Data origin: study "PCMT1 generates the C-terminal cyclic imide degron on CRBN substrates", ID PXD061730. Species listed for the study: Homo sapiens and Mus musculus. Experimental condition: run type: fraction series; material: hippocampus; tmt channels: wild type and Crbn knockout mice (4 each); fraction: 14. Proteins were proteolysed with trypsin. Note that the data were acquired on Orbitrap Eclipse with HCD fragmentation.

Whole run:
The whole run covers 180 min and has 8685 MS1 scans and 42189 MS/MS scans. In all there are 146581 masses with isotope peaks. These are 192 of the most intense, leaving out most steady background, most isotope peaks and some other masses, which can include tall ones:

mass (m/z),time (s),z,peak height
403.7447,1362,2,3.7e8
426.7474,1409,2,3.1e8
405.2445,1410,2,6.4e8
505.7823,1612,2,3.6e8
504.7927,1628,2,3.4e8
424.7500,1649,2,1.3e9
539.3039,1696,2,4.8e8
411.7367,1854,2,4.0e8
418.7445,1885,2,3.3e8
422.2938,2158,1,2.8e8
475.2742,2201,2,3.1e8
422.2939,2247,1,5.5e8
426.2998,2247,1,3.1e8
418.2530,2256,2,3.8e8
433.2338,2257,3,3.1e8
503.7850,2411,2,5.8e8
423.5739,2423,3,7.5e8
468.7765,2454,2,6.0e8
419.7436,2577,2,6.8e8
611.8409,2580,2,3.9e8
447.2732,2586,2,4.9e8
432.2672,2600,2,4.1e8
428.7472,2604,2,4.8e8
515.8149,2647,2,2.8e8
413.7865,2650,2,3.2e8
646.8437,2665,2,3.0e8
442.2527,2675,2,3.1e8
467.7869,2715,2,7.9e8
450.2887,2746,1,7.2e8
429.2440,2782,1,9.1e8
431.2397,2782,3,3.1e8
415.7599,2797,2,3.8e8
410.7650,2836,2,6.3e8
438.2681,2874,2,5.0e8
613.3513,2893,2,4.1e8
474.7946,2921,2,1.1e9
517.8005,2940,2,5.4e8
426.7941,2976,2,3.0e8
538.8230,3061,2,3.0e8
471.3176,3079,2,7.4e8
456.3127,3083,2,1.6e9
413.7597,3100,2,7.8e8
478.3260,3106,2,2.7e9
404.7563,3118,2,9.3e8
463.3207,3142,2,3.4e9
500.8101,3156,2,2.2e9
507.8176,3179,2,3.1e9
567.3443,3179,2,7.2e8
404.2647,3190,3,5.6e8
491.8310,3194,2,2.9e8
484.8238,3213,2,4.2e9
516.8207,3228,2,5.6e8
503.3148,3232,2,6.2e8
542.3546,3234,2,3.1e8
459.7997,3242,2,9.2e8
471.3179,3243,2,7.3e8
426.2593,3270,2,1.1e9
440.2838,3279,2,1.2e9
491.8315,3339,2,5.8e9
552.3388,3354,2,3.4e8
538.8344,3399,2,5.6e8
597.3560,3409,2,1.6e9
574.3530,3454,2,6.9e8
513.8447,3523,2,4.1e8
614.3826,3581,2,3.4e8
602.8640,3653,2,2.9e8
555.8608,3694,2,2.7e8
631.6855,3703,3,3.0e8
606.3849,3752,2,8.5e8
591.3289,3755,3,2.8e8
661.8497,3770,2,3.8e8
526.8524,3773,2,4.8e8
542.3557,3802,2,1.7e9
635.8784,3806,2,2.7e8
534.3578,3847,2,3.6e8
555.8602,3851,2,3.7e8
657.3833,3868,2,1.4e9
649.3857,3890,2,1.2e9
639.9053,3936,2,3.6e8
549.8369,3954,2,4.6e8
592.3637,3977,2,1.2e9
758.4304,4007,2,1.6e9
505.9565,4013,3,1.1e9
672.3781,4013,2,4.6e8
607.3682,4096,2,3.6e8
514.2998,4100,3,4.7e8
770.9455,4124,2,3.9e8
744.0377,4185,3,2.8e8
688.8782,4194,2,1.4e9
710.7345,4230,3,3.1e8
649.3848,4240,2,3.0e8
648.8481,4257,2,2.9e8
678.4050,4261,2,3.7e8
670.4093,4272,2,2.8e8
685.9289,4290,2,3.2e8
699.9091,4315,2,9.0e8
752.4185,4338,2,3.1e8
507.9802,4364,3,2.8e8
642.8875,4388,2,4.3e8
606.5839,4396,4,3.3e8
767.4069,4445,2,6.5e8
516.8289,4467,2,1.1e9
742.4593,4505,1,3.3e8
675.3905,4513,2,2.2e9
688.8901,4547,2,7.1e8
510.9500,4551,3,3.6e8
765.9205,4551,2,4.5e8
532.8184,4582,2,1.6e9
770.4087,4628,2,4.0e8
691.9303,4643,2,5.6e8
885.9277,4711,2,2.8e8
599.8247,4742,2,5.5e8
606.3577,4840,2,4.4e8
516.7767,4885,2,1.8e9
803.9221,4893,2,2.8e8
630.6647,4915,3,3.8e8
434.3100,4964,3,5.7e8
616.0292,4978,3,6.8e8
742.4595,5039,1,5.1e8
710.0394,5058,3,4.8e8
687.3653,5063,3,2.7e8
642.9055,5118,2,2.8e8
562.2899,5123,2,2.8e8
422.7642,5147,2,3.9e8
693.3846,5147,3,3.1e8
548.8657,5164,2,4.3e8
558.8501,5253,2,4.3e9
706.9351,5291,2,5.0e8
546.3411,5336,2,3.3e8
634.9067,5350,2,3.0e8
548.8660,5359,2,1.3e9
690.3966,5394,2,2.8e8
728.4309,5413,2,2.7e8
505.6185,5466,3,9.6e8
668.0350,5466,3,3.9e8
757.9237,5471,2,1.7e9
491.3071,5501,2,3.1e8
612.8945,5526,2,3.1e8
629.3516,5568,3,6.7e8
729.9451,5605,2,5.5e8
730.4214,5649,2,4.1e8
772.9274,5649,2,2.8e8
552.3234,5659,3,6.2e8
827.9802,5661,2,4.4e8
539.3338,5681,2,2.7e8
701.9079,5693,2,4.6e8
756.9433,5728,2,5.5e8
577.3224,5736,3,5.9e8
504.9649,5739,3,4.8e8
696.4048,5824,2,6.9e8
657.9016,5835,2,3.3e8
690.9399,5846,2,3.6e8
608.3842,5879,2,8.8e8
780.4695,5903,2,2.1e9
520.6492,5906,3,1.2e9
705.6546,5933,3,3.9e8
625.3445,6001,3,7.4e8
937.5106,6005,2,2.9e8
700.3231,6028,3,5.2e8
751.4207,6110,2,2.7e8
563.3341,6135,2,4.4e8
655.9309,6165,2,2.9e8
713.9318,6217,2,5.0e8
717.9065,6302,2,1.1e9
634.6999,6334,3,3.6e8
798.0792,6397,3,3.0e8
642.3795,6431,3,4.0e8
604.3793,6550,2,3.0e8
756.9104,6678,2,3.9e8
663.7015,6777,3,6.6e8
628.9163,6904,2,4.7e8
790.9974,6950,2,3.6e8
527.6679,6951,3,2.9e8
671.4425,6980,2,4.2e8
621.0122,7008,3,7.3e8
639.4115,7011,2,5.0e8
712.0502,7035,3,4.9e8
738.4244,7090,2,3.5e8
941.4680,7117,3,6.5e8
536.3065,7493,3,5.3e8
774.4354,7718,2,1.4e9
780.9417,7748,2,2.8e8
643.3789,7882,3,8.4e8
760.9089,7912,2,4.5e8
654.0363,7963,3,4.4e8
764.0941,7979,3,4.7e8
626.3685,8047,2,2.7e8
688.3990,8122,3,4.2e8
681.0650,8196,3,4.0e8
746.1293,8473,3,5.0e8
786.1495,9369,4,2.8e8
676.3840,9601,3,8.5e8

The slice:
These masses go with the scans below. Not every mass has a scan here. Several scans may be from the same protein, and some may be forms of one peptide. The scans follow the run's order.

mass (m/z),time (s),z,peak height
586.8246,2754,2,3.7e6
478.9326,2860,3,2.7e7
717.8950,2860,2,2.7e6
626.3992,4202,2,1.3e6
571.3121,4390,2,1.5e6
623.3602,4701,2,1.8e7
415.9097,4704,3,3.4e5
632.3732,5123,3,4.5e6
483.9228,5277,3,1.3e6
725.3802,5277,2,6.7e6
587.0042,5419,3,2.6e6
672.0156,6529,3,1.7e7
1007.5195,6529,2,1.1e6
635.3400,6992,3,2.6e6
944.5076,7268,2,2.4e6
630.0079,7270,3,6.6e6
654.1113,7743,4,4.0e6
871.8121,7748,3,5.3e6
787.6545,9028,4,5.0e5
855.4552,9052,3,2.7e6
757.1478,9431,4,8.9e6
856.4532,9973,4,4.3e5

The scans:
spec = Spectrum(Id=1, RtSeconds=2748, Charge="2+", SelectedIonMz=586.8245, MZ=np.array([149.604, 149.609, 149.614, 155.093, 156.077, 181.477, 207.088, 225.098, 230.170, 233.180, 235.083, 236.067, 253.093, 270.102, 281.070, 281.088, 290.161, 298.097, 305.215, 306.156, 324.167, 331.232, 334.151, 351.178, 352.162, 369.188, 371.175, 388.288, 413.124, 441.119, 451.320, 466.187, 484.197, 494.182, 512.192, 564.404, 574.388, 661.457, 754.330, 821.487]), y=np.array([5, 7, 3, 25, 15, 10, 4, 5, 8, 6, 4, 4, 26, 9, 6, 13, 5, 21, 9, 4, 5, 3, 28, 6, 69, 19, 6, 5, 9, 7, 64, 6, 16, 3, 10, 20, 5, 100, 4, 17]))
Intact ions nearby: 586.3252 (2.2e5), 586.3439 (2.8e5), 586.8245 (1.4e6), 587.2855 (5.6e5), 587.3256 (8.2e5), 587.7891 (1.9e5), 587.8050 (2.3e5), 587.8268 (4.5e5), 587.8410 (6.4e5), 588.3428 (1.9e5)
Possible sequences:
#1 [+42.0106]-MNHSPLK[+304.2071] [probable, 90%]
Source protein: Plakophilin-1 (Pkp1, P97350)
What each peak is: y1 +K[+304.2071] = 451.320; y2 +L = 564.404; y3 +P = 661.457; b4 = 512.192; b4-H2O = 494.182; a4 = 484.197; whole tag = 305.215

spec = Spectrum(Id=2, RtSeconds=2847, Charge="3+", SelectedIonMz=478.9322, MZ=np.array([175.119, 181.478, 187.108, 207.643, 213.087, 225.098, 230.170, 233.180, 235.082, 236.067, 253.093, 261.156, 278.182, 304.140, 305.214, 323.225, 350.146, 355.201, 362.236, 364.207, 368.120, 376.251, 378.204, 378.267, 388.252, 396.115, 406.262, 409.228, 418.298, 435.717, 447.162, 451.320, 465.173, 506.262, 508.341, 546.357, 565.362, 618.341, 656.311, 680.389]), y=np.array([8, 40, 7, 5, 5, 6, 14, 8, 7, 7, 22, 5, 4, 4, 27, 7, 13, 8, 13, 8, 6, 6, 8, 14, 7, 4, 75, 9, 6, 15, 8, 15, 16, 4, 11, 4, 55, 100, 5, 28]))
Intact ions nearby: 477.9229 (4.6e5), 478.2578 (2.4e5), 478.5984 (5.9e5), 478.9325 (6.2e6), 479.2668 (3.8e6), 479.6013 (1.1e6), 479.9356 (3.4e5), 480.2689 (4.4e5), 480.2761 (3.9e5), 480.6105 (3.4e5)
Possible sequences:
#1 [+304.2071]-TPN[+0.9840]HDGGK[+304.2071] [confident, 98%]
Source protein: Neural cell adhesion molecule 1 (Ncam1, P13595)
What each peak is: y1 +K[+304.2071] = 451.320; y2 +G = 508.341; y3 +G = 565.362; y4 +D = 680.389; y5²⁺ +H = 409.228; b1 +[+304.2071]-T = 406.262; b3 +PN[+0.9840] = 618.341; b4²⁺ +H = 378.204; b5²⁺ +D = 435.717; y7-H2O²⁺ = 506.262; a1 = 378.267; int. PN[+0.9840] = 213.087; int. N[+0.9840]H-CO = 225.098; int. N[+0.9840]H = 253.093; int. PN[+0.9840]H = 350.146; int. N[+0.9840]HD = 368.120; int. PN[+0.9840]HD = 465.173; whole tag = 305.214

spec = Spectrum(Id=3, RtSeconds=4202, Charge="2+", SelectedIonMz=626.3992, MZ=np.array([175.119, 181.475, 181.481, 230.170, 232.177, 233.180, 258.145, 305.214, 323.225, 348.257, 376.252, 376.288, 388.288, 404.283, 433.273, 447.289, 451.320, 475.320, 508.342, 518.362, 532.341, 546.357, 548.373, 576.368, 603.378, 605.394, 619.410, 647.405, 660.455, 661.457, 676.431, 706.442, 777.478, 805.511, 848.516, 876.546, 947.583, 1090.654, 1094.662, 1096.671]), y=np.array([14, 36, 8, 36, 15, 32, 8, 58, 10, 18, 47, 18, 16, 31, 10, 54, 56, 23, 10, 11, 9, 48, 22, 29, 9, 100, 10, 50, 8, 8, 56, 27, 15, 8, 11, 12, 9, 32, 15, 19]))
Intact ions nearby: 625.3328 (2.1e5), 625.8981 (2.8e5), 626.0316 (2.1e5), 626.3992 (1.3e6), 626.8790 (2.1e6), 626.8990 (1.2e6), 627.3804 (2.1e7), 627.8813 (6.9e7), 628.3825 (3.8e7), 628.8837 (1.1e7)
Possible sequences:
#1 [+304.2071]-VAASAPK[+304.2071] [probable, 95%]
Source protein: Clathrin heavy chain 2 (CLTCL1, P53675, Homo sapiens) (or a close relative)
What each peak is: y1 +K[+304.2071] = 451.320; y2 +P = 548.373; y3 +A = 619.410; y4 +S = 706.442; y5 +A = 777.478; y6 +A = 848.516; b1 +[+304.2071]-V = 404.283; b2 +A = 475.320; b3 +A = 546.357; a1 = 376.288; a3 = 518.362; whole tag = 305.214
Further peaks fit a co-eluting peptide: [+304.2071]-AAVTPGK[+304.2071] [z=2] - b2 = 447.289; y2 = 508.342; y3 = 605.394; b4 = 647.405; y5 = 805.511; y6 = 876.546

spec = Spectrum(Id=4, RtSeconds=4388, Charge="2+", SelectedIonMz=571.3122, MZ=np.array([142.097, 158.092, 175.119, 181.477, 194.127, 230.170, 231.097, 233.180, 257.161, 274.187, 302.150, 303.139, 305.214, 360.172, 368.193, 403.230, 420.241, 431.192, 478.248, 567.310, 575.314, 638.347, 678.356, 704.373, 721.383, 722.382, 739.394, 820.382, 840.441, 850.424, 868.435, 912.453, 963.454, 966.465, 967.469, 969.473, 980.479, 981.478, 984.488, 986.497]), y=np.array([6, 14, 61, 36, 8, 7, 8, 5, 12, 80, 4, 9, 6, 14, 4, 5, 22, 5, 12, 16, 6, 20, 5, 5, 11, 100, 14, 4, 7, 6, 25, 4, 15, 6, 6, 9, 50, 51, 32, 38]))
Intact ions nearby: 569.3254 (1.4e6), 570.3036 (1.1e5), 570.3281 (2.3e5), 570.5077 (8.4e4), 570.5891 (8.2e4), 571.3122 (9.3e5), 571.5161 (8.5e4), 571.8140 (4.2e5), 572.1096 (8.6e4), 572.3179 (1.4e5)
Possible sequences:
#1 [+304.2071]-DFATEVR [confident, 99%]
Source protein: Signal transducing adapter molecule 2 (Stam2, O88811)
What each peak is: y1 +R = 175.119; y2 +V = 274.187; y3 +E = 403.230; y5 +AT = 575.314; y6 +F = 722.382; b1 +[+304.2071]-D = 420.241; b2 +F = 567.310; b3 +A = 638.347; b4 +T = 739.394; b5 +E = 868.435; y1-NH3 = 158.092; y2-NH3 = 257.161; y6-H2O = 704.373; b4-H2O = 721.383; b5-H2O = 850.424; a5 = 840.441; int. TE = 231.097; whole tag = 305.214

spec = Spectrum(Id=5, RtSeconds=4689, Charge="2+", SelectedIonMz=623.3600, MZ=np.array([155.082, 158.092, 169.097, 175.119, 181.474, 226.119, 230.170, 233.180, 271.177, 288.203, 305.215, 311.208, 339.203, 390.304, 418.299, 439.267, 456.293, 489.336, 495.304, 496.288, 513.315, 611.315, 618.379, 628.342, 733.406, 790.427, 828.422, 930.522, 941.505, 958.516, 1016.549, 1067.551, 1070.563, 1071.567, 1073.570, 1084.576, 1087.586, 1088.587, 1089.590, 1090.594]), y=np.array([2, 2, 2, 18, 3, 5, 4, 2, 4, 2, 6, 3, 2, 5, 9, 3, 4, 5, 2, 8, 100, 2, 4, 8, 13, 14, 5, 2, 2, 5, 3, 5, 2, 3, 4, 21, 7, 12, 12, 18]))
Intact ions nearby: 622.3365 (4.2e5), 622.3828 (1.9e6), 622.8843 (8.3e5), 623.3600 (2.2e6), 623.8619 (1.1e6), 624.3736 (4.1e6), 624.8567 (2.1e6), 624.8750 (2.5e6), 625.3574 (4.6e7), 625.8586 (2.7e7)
Possible sequences:
#1 [+304.2071]-LAEDGPAIR [confident, 99%]
Source protein: Membrane-associated guanylate kinase, WW and PDZ domain-containing protein 2 (Magi2, Q9WVQ1)
What each peak is: y1 +R = 175.119; y2 +I = 288.203; y4 +PA = 456.293; y5 +G = 513.315; y6 +D = 628.342; y8 +AE = 828.422; b1 +[+304.2071]-L = 418.299; b2 +A = 489.336; b3 +E = 618.379; b4 +D = 733.406; b5 +G = 790.427; b7 +PA = 958.516; y1-NH3 = 158.092; y2-NH3 = 271.177; y4-NH3 = 439.267; y5-NH3 = 496.288; y6-NH3 = 611.315; a1 = 390.304; a7 = 930.522; int. GP = 155.082; int. PA = 169.097; int. GPA = 226.119; int. GPAI = 339.203; whole tag = 305.215

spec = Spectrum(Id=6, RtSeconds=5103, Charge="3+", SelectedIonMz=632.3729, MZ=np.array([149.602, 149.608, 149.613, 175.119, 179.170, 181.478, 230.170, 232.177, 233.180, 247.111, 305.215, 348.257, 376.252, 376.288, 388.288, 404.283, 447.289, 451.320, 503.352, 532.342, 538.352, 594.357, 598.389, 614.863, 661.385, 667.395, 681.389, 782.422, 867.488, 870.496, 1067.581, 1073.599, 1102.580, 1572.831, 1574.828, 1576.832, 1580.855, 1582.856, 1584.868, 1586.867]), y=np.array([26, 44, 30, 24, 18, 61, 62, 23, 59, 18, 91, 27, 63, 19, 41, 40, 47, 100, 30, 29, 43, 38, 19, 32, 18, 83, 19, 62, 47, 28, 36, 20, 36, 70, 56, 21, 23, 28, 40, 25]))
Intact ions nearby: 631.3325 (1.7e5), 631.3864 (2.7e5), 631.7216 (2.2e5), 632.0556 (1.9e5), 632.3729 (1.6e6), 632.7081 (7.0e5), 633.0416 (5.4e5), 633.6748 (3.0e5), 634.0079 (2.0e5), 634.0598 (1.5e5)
Possible sequences:
#1 [+304.2071]-AAFSK[+304.2071]DESK[+304.2071] [confident, 99%]
Source protein: Neural cell adhesion molecule 1 (Ncam1, P13595)
What each peak is: y1 +K[+304.2071] = 451.320; y2 +S = 538.352; y3 +E = 667.395; y4 +D = 782.422; b1 +[+304.2071]-A = 376.252; b2 +A = 447.289; b3 +F = 594.357; b4 +S = 681.389; b6²⁺ +K[+304.2071]D = 614.863; a1 = 348.257; whole tag = 305.215

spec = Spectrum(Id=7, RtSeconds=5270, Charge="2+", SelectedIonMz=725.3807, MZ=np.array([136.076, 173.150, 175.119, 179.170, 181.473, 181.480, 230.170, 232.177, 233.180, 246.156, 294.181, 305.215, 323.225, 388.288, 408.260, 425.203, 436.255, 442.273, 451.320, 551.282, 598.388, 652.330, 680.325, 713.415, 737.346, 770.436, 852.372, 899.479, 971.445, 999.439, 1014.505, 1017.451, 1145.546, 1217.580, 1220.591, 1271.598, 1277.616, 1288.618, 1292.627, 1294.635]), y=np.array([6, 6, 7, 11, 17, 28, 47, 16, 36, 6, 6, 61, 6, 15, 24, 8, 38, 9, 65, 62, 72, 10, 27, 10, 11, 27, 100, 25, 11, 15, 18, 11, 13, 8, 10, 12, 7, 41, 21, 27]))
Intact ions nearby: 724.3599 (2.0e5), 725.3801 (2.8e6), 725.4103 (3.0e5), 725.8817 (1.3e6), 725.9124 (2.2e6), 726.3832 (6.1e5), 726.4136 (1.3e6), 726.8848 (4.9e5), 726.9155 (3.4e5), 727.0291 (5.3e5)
Possible sequences:
#1 [+304.2071]-MDEGN[+0.9840]FK[+304.2071] [confident, 99%]
Source protein: Neural cell adhesion molecule 1 (Ncam1, P13595)
What each peak is: y1 +K[+304.2071] = 451.320; y2 +F = 598.388; y3 +N[+0.9840] = 713.415; y4 +G = 770.436; y5 +E = 899.479; y6 +D = 1014.505; b1 +[+304.2071]-M = 436.255; b2 +D = 551.282; b3 +E = 680.325; b4 +G = 737.346; b5 +N[+0.9840] = 852.372; b6 +F = 999.439; a1 = 408.260; a3 = 652.330; a6 = 971.445; whole tag = 305.215

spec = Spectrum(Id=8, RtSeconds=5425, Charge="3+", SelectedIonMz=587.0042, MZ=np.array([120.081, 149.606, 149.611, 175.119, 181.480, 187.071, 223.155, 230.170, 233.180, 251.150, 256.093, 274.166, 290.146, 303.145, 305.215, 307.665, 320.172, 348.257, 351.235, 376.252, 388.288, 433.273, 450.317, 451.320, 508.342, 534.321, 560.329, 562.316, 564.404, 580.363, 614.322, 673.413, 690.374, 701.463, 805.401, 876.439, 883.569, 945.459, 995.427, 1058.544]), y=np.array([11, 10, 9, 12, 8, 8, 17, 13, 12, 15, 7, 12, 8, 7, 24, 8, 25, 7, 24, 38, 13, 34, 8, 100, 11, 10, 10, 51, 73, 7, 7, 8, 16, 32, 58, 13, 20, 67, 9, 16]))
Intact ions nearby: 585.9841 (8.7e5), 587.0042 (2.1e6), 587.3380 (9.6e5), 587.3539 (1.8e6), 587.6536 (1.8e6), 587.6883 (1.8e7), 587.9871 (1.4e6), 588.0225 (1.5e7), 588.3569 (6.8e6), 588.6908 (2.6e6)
Possible sequences:
#1 [+304.2071]-AGEQDAS[-18.0106]IHLK[+304.2071] [probable, 90%]
Source protein: Neural cell adhesion molecule 1 (Ncam1, P13595)
What each peak is: y1 +K[+304.2071] = 451.320; y2 +L = 564.404; y3 +H = 701.463; y3²⁺ = 351.235; y5 +S[-18.0106]I = 883.569; b1 +[+304.2071]-A = 376.252; b2 +G = 433.273; b3 +E = 562.316; b4 +Q = 690.374; b5 +D = 805.401; b6 +A = 876.439; b7 +S[-18.0106] = 945.459; b8 +I = 1058.544; a1 = 348.257; a3 = 534.321; int. GE = 187.071; int. IH-CO = 223.155; int. IH = 251.150; int. DAS[-18.0106] = 256.093; int. S[-18.0106]IH = 320.172; whole tag = 305.215

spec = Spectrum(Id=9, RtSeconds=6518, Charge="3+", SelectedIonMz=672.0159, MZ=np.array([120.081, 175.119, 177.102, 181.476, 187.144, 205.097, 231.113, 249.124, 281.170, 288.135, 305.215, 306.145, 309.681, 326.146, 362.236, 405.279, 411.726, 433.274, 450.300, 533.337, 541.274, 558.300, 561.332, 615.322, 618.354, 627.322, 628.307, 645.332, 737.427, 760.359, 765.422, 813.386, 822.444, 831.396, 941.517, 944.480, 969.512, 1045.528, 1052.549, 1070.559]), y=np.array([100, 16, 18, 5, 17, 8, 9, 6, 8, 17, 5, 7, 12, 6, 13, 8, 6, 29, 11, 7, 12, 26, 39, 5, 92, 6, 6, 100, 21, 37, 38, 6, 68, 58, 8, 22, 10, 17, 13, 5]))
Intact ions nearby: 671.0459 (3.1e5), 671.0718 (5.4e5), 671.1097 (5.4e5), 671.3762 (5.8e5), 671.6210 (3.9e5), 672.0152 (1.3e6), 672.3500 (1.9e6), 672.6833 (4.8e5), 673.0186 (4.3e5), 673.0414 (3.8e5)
Possible sequences:
#1 [+304.2071]-GAQGFGFTIADSPTGQR [confident, 99%]
Source protein: Membrane-associated guanylate kinase, WW and PDZ domain-containing protein 2 (Magi2, Q9WVQ1)
What each peak is: y1 +R = 175.119; y5 = 558.300; y6 +S = 645.332; y7 +D = 760.359; y8 +A = 831.396; y9 +I = 944.480; y10 +T = 1045.528; b1 +[+304.2071]-G = 362.236; b2 +A = 433.274; b3 +Q = 561.332; b4 +G = 618.354; b5 +F = 765.422; b6 +G = 822.444; b7 +F = 969.512; b8 +T = 1070.559; y5-NH3 = 541.274; y6-H2O = 627.322; y6-NH3 = 628.307; y8-H2O = 813.386; b8-H2O = 1052.549; a2 = 405.279; a3 = 533.337; a5 = 737.427; a7 = 941.517; int. GF-CO = 177.102; int. GF = 205.097; int. FT-H2O = 231.113; int. FT = 249.124; int. GFT-H2O = 288.135; int. GFT = 306.145; immonium F = 120.081; whole tag = 305.215

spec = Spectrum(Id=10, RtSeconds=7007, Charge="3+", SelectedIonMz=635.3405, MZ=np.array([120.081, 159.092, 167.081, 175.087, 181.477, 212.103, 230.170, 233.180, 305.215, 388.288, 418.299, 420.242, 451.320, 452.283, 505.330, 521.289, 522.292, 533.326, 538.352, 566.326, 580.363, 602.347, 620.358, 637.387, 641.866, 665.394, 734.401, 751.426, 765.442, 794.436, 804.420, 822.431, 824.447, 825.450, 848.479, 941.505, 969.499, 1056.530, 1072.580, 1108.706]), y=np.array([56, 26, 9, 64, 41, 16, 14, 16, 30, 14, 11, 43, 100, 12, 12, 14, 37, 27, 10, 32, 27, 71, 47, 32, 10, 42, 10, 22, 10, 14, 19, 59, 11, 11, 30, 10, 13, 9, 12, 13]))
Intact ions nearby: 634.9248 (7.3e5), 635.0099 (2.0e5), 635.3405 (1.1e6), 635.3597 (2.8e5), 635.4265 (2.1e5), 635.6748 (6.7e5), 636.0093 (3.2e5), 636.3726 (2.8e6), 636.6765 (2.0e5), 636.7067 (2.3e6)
Possible sequences:
#1 [+304.2071]-DISW[+15.9949]FSPNGEK[+304.2071] [likely, 75%]
Source protein: Neural cell adhesion molecule 1 (Ncam1, P13595), if the peptide is right
What each peak is: y1 +K[+304.2071] = 451.320; y2 +E = 580.363; y3 +G = 637.387; y4 +N = 751.426; y5 +P = 848.479; b1 +[+304.2071]-D = 420.242; b2 +I = 533.326; b3 +S = 620.358; b4 +W[+15.9949] = 822.431; b5 +F = 969.499; b6 +S = 1056.530; y4-NH3 = 734.401; b3-H2O = 602.347; b4-H2O = 804.420; a2 = 505.330; a4 = 794.436; a5 = 941.505; int. PN = 212.103; immonium F = 120.081; immonium W = 159.092; whole tag = 305.215

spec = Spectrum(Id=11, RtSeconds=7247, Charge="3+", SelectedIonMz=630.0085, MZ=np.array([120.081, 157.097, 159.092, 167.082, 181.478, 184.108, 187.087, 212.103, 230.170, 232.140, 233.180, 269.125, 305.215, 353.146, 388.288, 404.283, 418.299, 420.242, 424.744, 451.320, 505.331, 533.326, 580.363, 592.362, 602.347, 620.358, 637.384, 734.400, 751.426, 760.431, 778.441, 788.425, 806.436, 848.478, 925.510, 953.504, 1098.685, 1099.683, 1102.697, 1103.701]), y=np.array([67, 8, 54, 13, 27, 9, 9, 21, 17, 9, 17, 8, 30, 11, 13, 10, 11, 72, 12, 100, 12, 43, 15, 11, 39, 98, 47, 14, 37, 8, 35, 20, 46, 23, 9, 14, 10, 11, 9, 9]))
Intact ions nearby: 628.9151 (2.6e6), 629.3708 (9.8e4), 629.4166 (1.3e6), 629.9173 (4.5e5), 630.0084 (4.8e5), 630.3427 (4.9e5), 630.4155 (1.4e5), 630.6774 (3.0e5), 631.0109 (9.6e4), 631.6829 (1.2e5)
Possible sequences:
#1 [+304.2071]-DISWFSPNGEK[+304.2071] [confident, 99%]
Source protein: Neural cell adhesion molecule 1 (Ncam1, P13595)
What each peak is: y1 +K[+304.2071] = 451.320; y2 +E = 580.363; y3 +G = 637.384; y4 +N = 751.426; y5 +P = 848.478; y5²⁺ = 424.744; b1 +[+304.2071]-D = 420.242; b2 +I = 533.326; b3 +S = 620.358; b4 +W = 806.436; b5 +F = 953.504; y4-NH3 = 734.400; b3-H2O = 602.347; b4-H2O = 788.425; a2 = 505.331; a3 = 592.362; a4 = 778.441; a5 = 925.510; int. PN-CO = 184.108; int. PN = 212.103; int. PNG = 269.125; immonium F = 120.081; immonium W = 159.092; whole tag = 305.215

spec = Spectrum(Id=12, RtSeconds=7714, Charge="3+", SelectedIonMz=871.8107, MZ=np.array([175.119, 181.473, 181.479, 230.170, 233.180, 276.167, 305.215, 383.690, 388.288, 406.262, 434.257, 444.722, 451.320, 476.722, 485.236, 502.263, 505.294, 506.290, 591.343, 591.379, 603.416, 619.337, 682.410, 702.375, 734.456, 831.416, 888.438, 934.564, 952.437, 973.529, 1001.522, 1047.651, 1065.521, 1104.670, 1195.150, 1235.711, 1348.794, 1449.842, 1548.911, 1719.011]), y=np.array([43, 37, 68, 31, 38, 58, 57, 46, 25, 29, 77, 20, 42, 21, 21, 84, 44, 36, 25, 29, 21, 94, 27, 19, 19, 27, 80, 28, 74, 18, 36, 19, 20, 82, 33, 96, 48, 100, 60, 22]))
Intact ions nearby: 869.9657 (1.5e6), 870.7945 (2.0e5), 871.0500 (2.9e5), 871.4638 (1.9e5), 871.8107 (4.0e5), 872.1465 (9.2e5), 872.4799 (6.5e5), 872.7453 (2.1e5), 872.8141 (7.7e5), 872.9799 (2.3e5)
Possible sequences:
#1 [+304.2071]-EANM[+15.9949]EGIVTIMGLK[+304.2071]PETR [confident, 99%]
Source protein: Neural cell adhesion molecule 1 (Ncam1, P13595)
What each peak is: y1 +R = 175.119; y2 +T = 276.167; y4 +PE = 502.263; y5 +K[+304.2071] = 934.564; y6 +L = 1047.651; y7 +G = 1104.670; y8 +M = 1235.711; y9 +I = 1348.794; y10 +T = 1449.842; y11 +V = 1548.911; y13 +GI = 1719.011; b1 +[+304.2071]-E = 434.257; b2 +A = 505.294; b3 +N = 619.337; b6 +M[+15.9949]EG = 952.437; b7 +I = 1065.521; y4-NH3 = 485.236; b4-CH4SO = 702.375; b5-CH4SO = 831.416; b6-CH4SO = 888.438; b7-CH4SO = 1001.522; a1 = 406.262; a3 = 591.343; int. GLK[+304.2071] = 603.416; int. MGLK[+304.2071] = 734.456; whole tag = 305.215

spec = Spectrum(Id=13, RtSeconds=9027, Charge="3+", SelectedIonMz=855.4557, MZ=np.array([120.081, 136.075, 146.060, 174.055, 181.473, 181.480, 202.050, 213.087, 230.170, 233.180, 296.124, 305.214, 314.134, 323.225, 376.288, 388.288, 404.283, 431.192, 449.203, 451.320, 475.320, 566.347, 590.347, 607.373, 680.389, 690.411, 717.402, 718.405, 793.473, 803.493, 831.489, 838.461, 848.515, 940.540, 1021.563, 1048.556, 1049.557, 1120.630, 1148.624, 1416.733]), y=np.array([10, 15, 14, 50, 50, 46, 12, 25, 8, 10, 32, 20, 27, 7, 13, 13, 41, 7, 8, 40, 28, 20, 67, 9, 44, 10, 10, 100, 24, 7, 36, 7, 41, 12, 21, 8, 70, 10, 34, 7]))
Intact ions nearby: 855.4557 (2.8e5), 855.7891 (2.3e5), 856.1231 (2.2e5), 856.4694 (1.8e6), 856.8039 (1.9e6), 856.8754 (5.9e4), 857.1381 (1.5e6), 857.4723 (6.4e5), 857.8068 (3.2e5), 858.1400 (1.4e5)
Possible sequences:
#1 [+304.2071]-VADQLW[+31.9898]VPDTYFLNDK[+304.2071] [probable, 90%]
Source protein: Gamma-aminobutyric acid receptor subunit beta-2 (Gabrb2, P63137) (or a close relative)
What each peak is: y1 +K[+304.2071] = 451.320; y2 +D = 566.347; y3 +N = 680.389; y4 +L = 793.473; y5 +F = 940.540; y9 = 1416.733; b1 +[+304.2071]-V = 404.283; b2 +A = 475.320; b3 +D = 590.347; b4 +Q = 718.405; b5 +L = 831.489; b6 +W[+31.9898] = 1049.557; b7 +V = 1148.624; a1 = 376.288; a4 = 690.411; a5 = 803.493; a6 = 1021.563; a7 = 1120.630; int. PD = 213.087; int. PDT-H2O = 296.124; int. PDT = 314.134; immonium F = 120.081; immonium Y = 136.075; whole tag = 305.214

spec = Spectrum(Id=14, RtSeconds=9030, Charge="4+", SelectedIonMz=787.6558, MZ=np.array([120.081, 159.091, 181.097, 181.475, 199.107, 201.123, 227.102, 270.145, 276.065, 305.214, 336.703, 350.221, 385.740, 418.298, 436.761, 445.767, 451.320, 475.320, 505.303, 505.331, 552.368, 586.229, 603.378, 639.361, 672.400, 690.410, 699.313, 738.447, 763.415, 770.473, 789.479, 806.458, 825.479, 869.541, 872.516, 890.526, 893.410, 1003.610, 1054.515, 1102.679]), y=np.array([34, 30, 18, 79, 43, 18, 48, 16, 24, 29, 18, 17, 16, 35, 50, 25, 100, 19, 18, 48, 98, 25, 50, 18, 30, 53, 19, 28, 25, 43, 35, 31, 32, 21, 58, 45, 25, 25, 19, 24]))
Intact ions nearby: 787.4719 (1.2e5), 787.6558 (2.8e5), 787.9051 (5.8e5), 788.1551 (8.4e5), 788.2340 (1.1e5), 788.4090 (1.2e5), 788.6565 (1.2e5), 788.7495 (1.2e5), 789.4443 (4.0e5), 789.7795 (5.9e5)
Possible sequences:
#1 [+304.2071]-LGQSVTLVC[+57.0215]DADGFPEPTMSWTK[+304.2071] [confident, 99%]
Source protein: Neural cell adhesion molecule 1 (Ncam1, P13595)
What each peak is: y1 +K[+304.2071] = 451.320; y2 +T = 552.368; y3 +W = 738.447; y4 +S = 825.479; b1 +[+304.2071]-L = 418.298; b2 +G = 475.320; b3 +Q = 603.378; b4 +S = 690.410; b5 +V = 789.479; b6 +T = 890.526; b7 +L = 1003.610; b8 +V = 1102.679; b4-H2O = 672.400; b6-H2O = 872.516; int. PT-H2O = 181.097; int. PT = 199.107; int. VT = 201.123; int. PE = 227.102; int. C[+57.0215]D = 276.065; immonium F = 120.081; immonium W = 159.091; whole tag = 305.214

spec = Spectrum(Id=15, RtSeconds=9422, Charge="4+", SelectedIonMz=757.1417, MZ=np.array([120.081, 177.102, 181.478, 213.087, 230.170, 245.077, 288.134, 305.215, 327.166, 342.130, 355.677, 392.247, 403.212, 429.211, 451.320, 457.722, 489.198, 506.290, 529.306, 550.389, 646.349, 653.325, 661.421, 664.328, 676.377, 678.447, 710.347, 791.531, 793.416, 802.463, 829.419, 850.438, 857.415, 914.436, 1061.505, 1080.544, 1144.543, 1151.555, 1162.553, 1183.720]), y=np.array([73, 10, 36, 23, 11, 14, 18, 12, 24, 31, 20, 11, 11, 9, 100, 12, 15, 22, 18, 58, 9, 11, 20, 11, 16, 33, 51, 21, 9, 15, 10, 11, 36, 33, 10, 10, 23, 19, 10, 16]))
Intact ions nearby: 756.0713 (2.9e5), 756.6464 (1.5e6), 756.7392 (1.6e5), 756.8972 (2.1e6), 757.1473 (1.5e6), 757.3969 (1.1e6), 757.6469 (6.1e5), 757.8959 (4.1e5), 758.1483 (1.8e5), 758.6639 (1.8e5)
Possible sequences:
#1 [+304.2071]-SNM[+15.9949]GFGFTIIGGDEPDEFLQVK[+304.2071] [confident, 99%]
Source protein: Membrane-associated guanylate kinase, WW and PDZ domain-containing protein 2 (Magi2, Q9WVQ1)
What each peak is: y1 +K[+304.2071] = 451.320; y2 +V = 550.389; y3 +Q = 678.447; y4 +L = 791.531; b1 +[+304.2071]-S = 392.247; b2 +N = 506.290; b3 +M[+15.9949] = 653.325; b4 +G = 710.347; b5 +F = 857.415; b6 +G = 914.436; b7 +F = 1061.505; b8 +T = 1162.553; y3-NH3 = 661.421; b4-CH4SO = 646.349; b5-CH4SO = 793.416; b6-CH4SO = 850.438; b8-H2O = 1144.543; a5 = 829.419; int. PD = 213.087; int. DE = 245.077; int. DEP = 342.130; int. PDEF = 489.198; immonium F = 120.081; whole tag = 305.215

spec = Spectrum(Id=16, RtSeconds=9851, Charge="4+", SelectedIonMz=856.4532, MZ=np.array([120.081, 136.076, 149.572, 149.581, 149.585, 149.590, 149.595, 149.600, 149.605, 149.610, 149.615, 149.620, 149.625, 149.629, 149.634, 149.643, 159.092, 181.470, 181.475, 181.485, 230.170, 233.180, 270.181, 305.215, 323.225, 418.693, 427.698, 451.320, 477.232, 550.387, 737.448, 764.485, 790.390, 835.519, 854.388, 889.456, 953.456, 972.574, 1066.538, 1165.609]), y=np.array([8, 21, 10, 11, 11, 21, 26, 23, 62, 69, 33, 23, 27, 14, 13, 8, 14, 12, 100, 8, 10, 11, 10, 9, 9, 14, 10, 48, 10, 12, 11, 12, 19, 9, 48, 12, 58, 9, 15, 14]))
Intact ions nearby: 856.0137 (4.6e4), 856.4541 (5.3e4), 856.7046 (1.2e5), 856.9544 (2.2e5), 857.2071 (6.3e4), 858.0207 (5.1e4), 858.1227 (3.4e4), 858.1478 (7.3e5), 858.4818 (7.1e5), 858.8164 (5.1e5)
Possible sequences:
#1 [+304.2071]-M[+15.9949]ETGDVIVYINEVC[+57.0215]VLGHTHADVVK[+304.2071] [probable, 90%]
Source protein: Membrane-associated guanylate kinase, WW and PDZ domain-containing protein 2 (Magi2, Q9WVQ1)
What each peak is: y1 +K[+304.2071] = 451.320; y2 +V = 550.387; y4 +DV = 764.485; y5 +A = 835.519; y6 +H = 972.574; b5 = 854.388; b6 +V = 953.456; b7 +I = 1066.538; b8 +V = 1165.609; b5-CH4SO = 790.390; b6-CH4SO = 889.456; int. VLG = 270.181; immonium Y = 136.076; whole tag = 305.215

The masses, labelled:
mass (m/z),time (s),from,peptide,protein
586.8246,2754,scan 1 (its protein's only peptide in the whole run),[+42.0106]-MNHSPLK[+304.2071],Pkp1 (rests on one peptide)
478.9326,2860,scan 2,[+304.2071]-TPN[+0.9840]HDGGK[+304.2071],Ncam1
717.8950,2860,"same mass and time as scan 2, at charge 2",[+304.2071]-TPN[+0.9840]HDGGK[+304.2071],Ncam1
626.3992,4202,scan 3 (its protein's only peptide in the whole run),[+304.2071]-VAASAPK[+304.2071],CLTCL1 (or a close relative) (rests on one peptide)
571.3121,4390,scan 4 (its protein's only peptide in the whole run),[+304.2071]-DFATEVR,Stam2 (rests on one peptide)
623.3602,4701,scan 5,[+304.2071]-LAEDGPAIR,Magi2
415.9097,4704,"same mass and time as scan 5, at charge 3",[+304.2071]-LAEDGPAIR,Magi2
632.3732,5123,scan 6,[+304.2071]-AAFSK[+304.2071]DESK[+304.2071],Ncam1
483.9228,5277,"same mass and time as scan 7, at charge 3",[+304.2071]-MDEGN[+0.9840]FK[+304.2071],Ncam1
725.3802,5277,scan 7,[+304.2071]-MDEGN[+0.9840]FK[+304.2071],Ncam1
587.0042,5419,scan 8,[+304.2071]-AGEQDAS[-18.0106]IHLK[+304.2071],Ncam1
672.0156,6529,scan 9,[+304.2071]-GAQGFGFTIADSPTGQR,Magi2
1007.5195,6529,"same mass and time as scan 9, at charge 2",[+304.2071]-GAQGFGFTIADSPTGQR,Magi2
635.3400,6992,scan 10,[+304.2071]-DISW[+15.9949]FSPNGEK[+304.2071] (uncertain),"Ncam1, if the peptide is right"
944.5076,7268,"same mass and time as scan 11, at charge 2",[+304.2071]-DISWFSPNGEK[+304.2071],Ncam1
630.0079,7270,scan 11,[+304.2071]-DISWFSPNGEK[+304.2071],Ncam1
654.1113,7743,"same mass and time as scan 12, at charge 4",[+304.2071]-EANM[+15.9949]EGIVTIMGLK[+304.2071]PETR,Ncam1
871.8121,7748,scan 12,[+304.2071]-EANM[+15.9949]EGIVTIMGLK[+304.2071]PETR,Ncam1
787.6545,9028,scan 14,[+304.2071]-LGQSVTLVC[+57.0215]DADGFPEPTMSWTK[+304.2071],Ncam1
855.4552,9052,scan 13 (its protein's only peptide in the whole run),[+304.2071]-VADQLW[+31.9898]VPDTYFLNDK[+304.2071],Gabrb2 (or a close relative) (rests on one peptide)
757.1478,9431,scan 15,[+304.2071]-SNM[+15.9949]GFGFTIIGGDEPDEFLQVK[+304.2071],Magi2
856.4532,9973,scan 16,[+304.2071]-M[+15.9949]ETGDVIVYINEVC[+57.0215]VLGHTHADVVK[+304.2071],Magi2

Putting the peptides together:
- Scans 2, 6, 7, 8, 11, 12 and 14: 7 peptides of Neural cell adhesion molecule 1 (Ncam1, P13595). These scans cover residues 51-61, 227-249, 294-304, 555-572, 767-775, 788-795 and 1023-1029 of its 1115 residues. Scan 10 may belong here too.
- Scans 5, 9, 15 and 16: 4 peptides of Membrane-associated guanylate kinase, WW and PDZ domain-containing protein 2 (Magi2, Q9WVQ1). These scans cover residues 431-452, 466-490, 610-626 and 1168-1176 of its 1275 residues.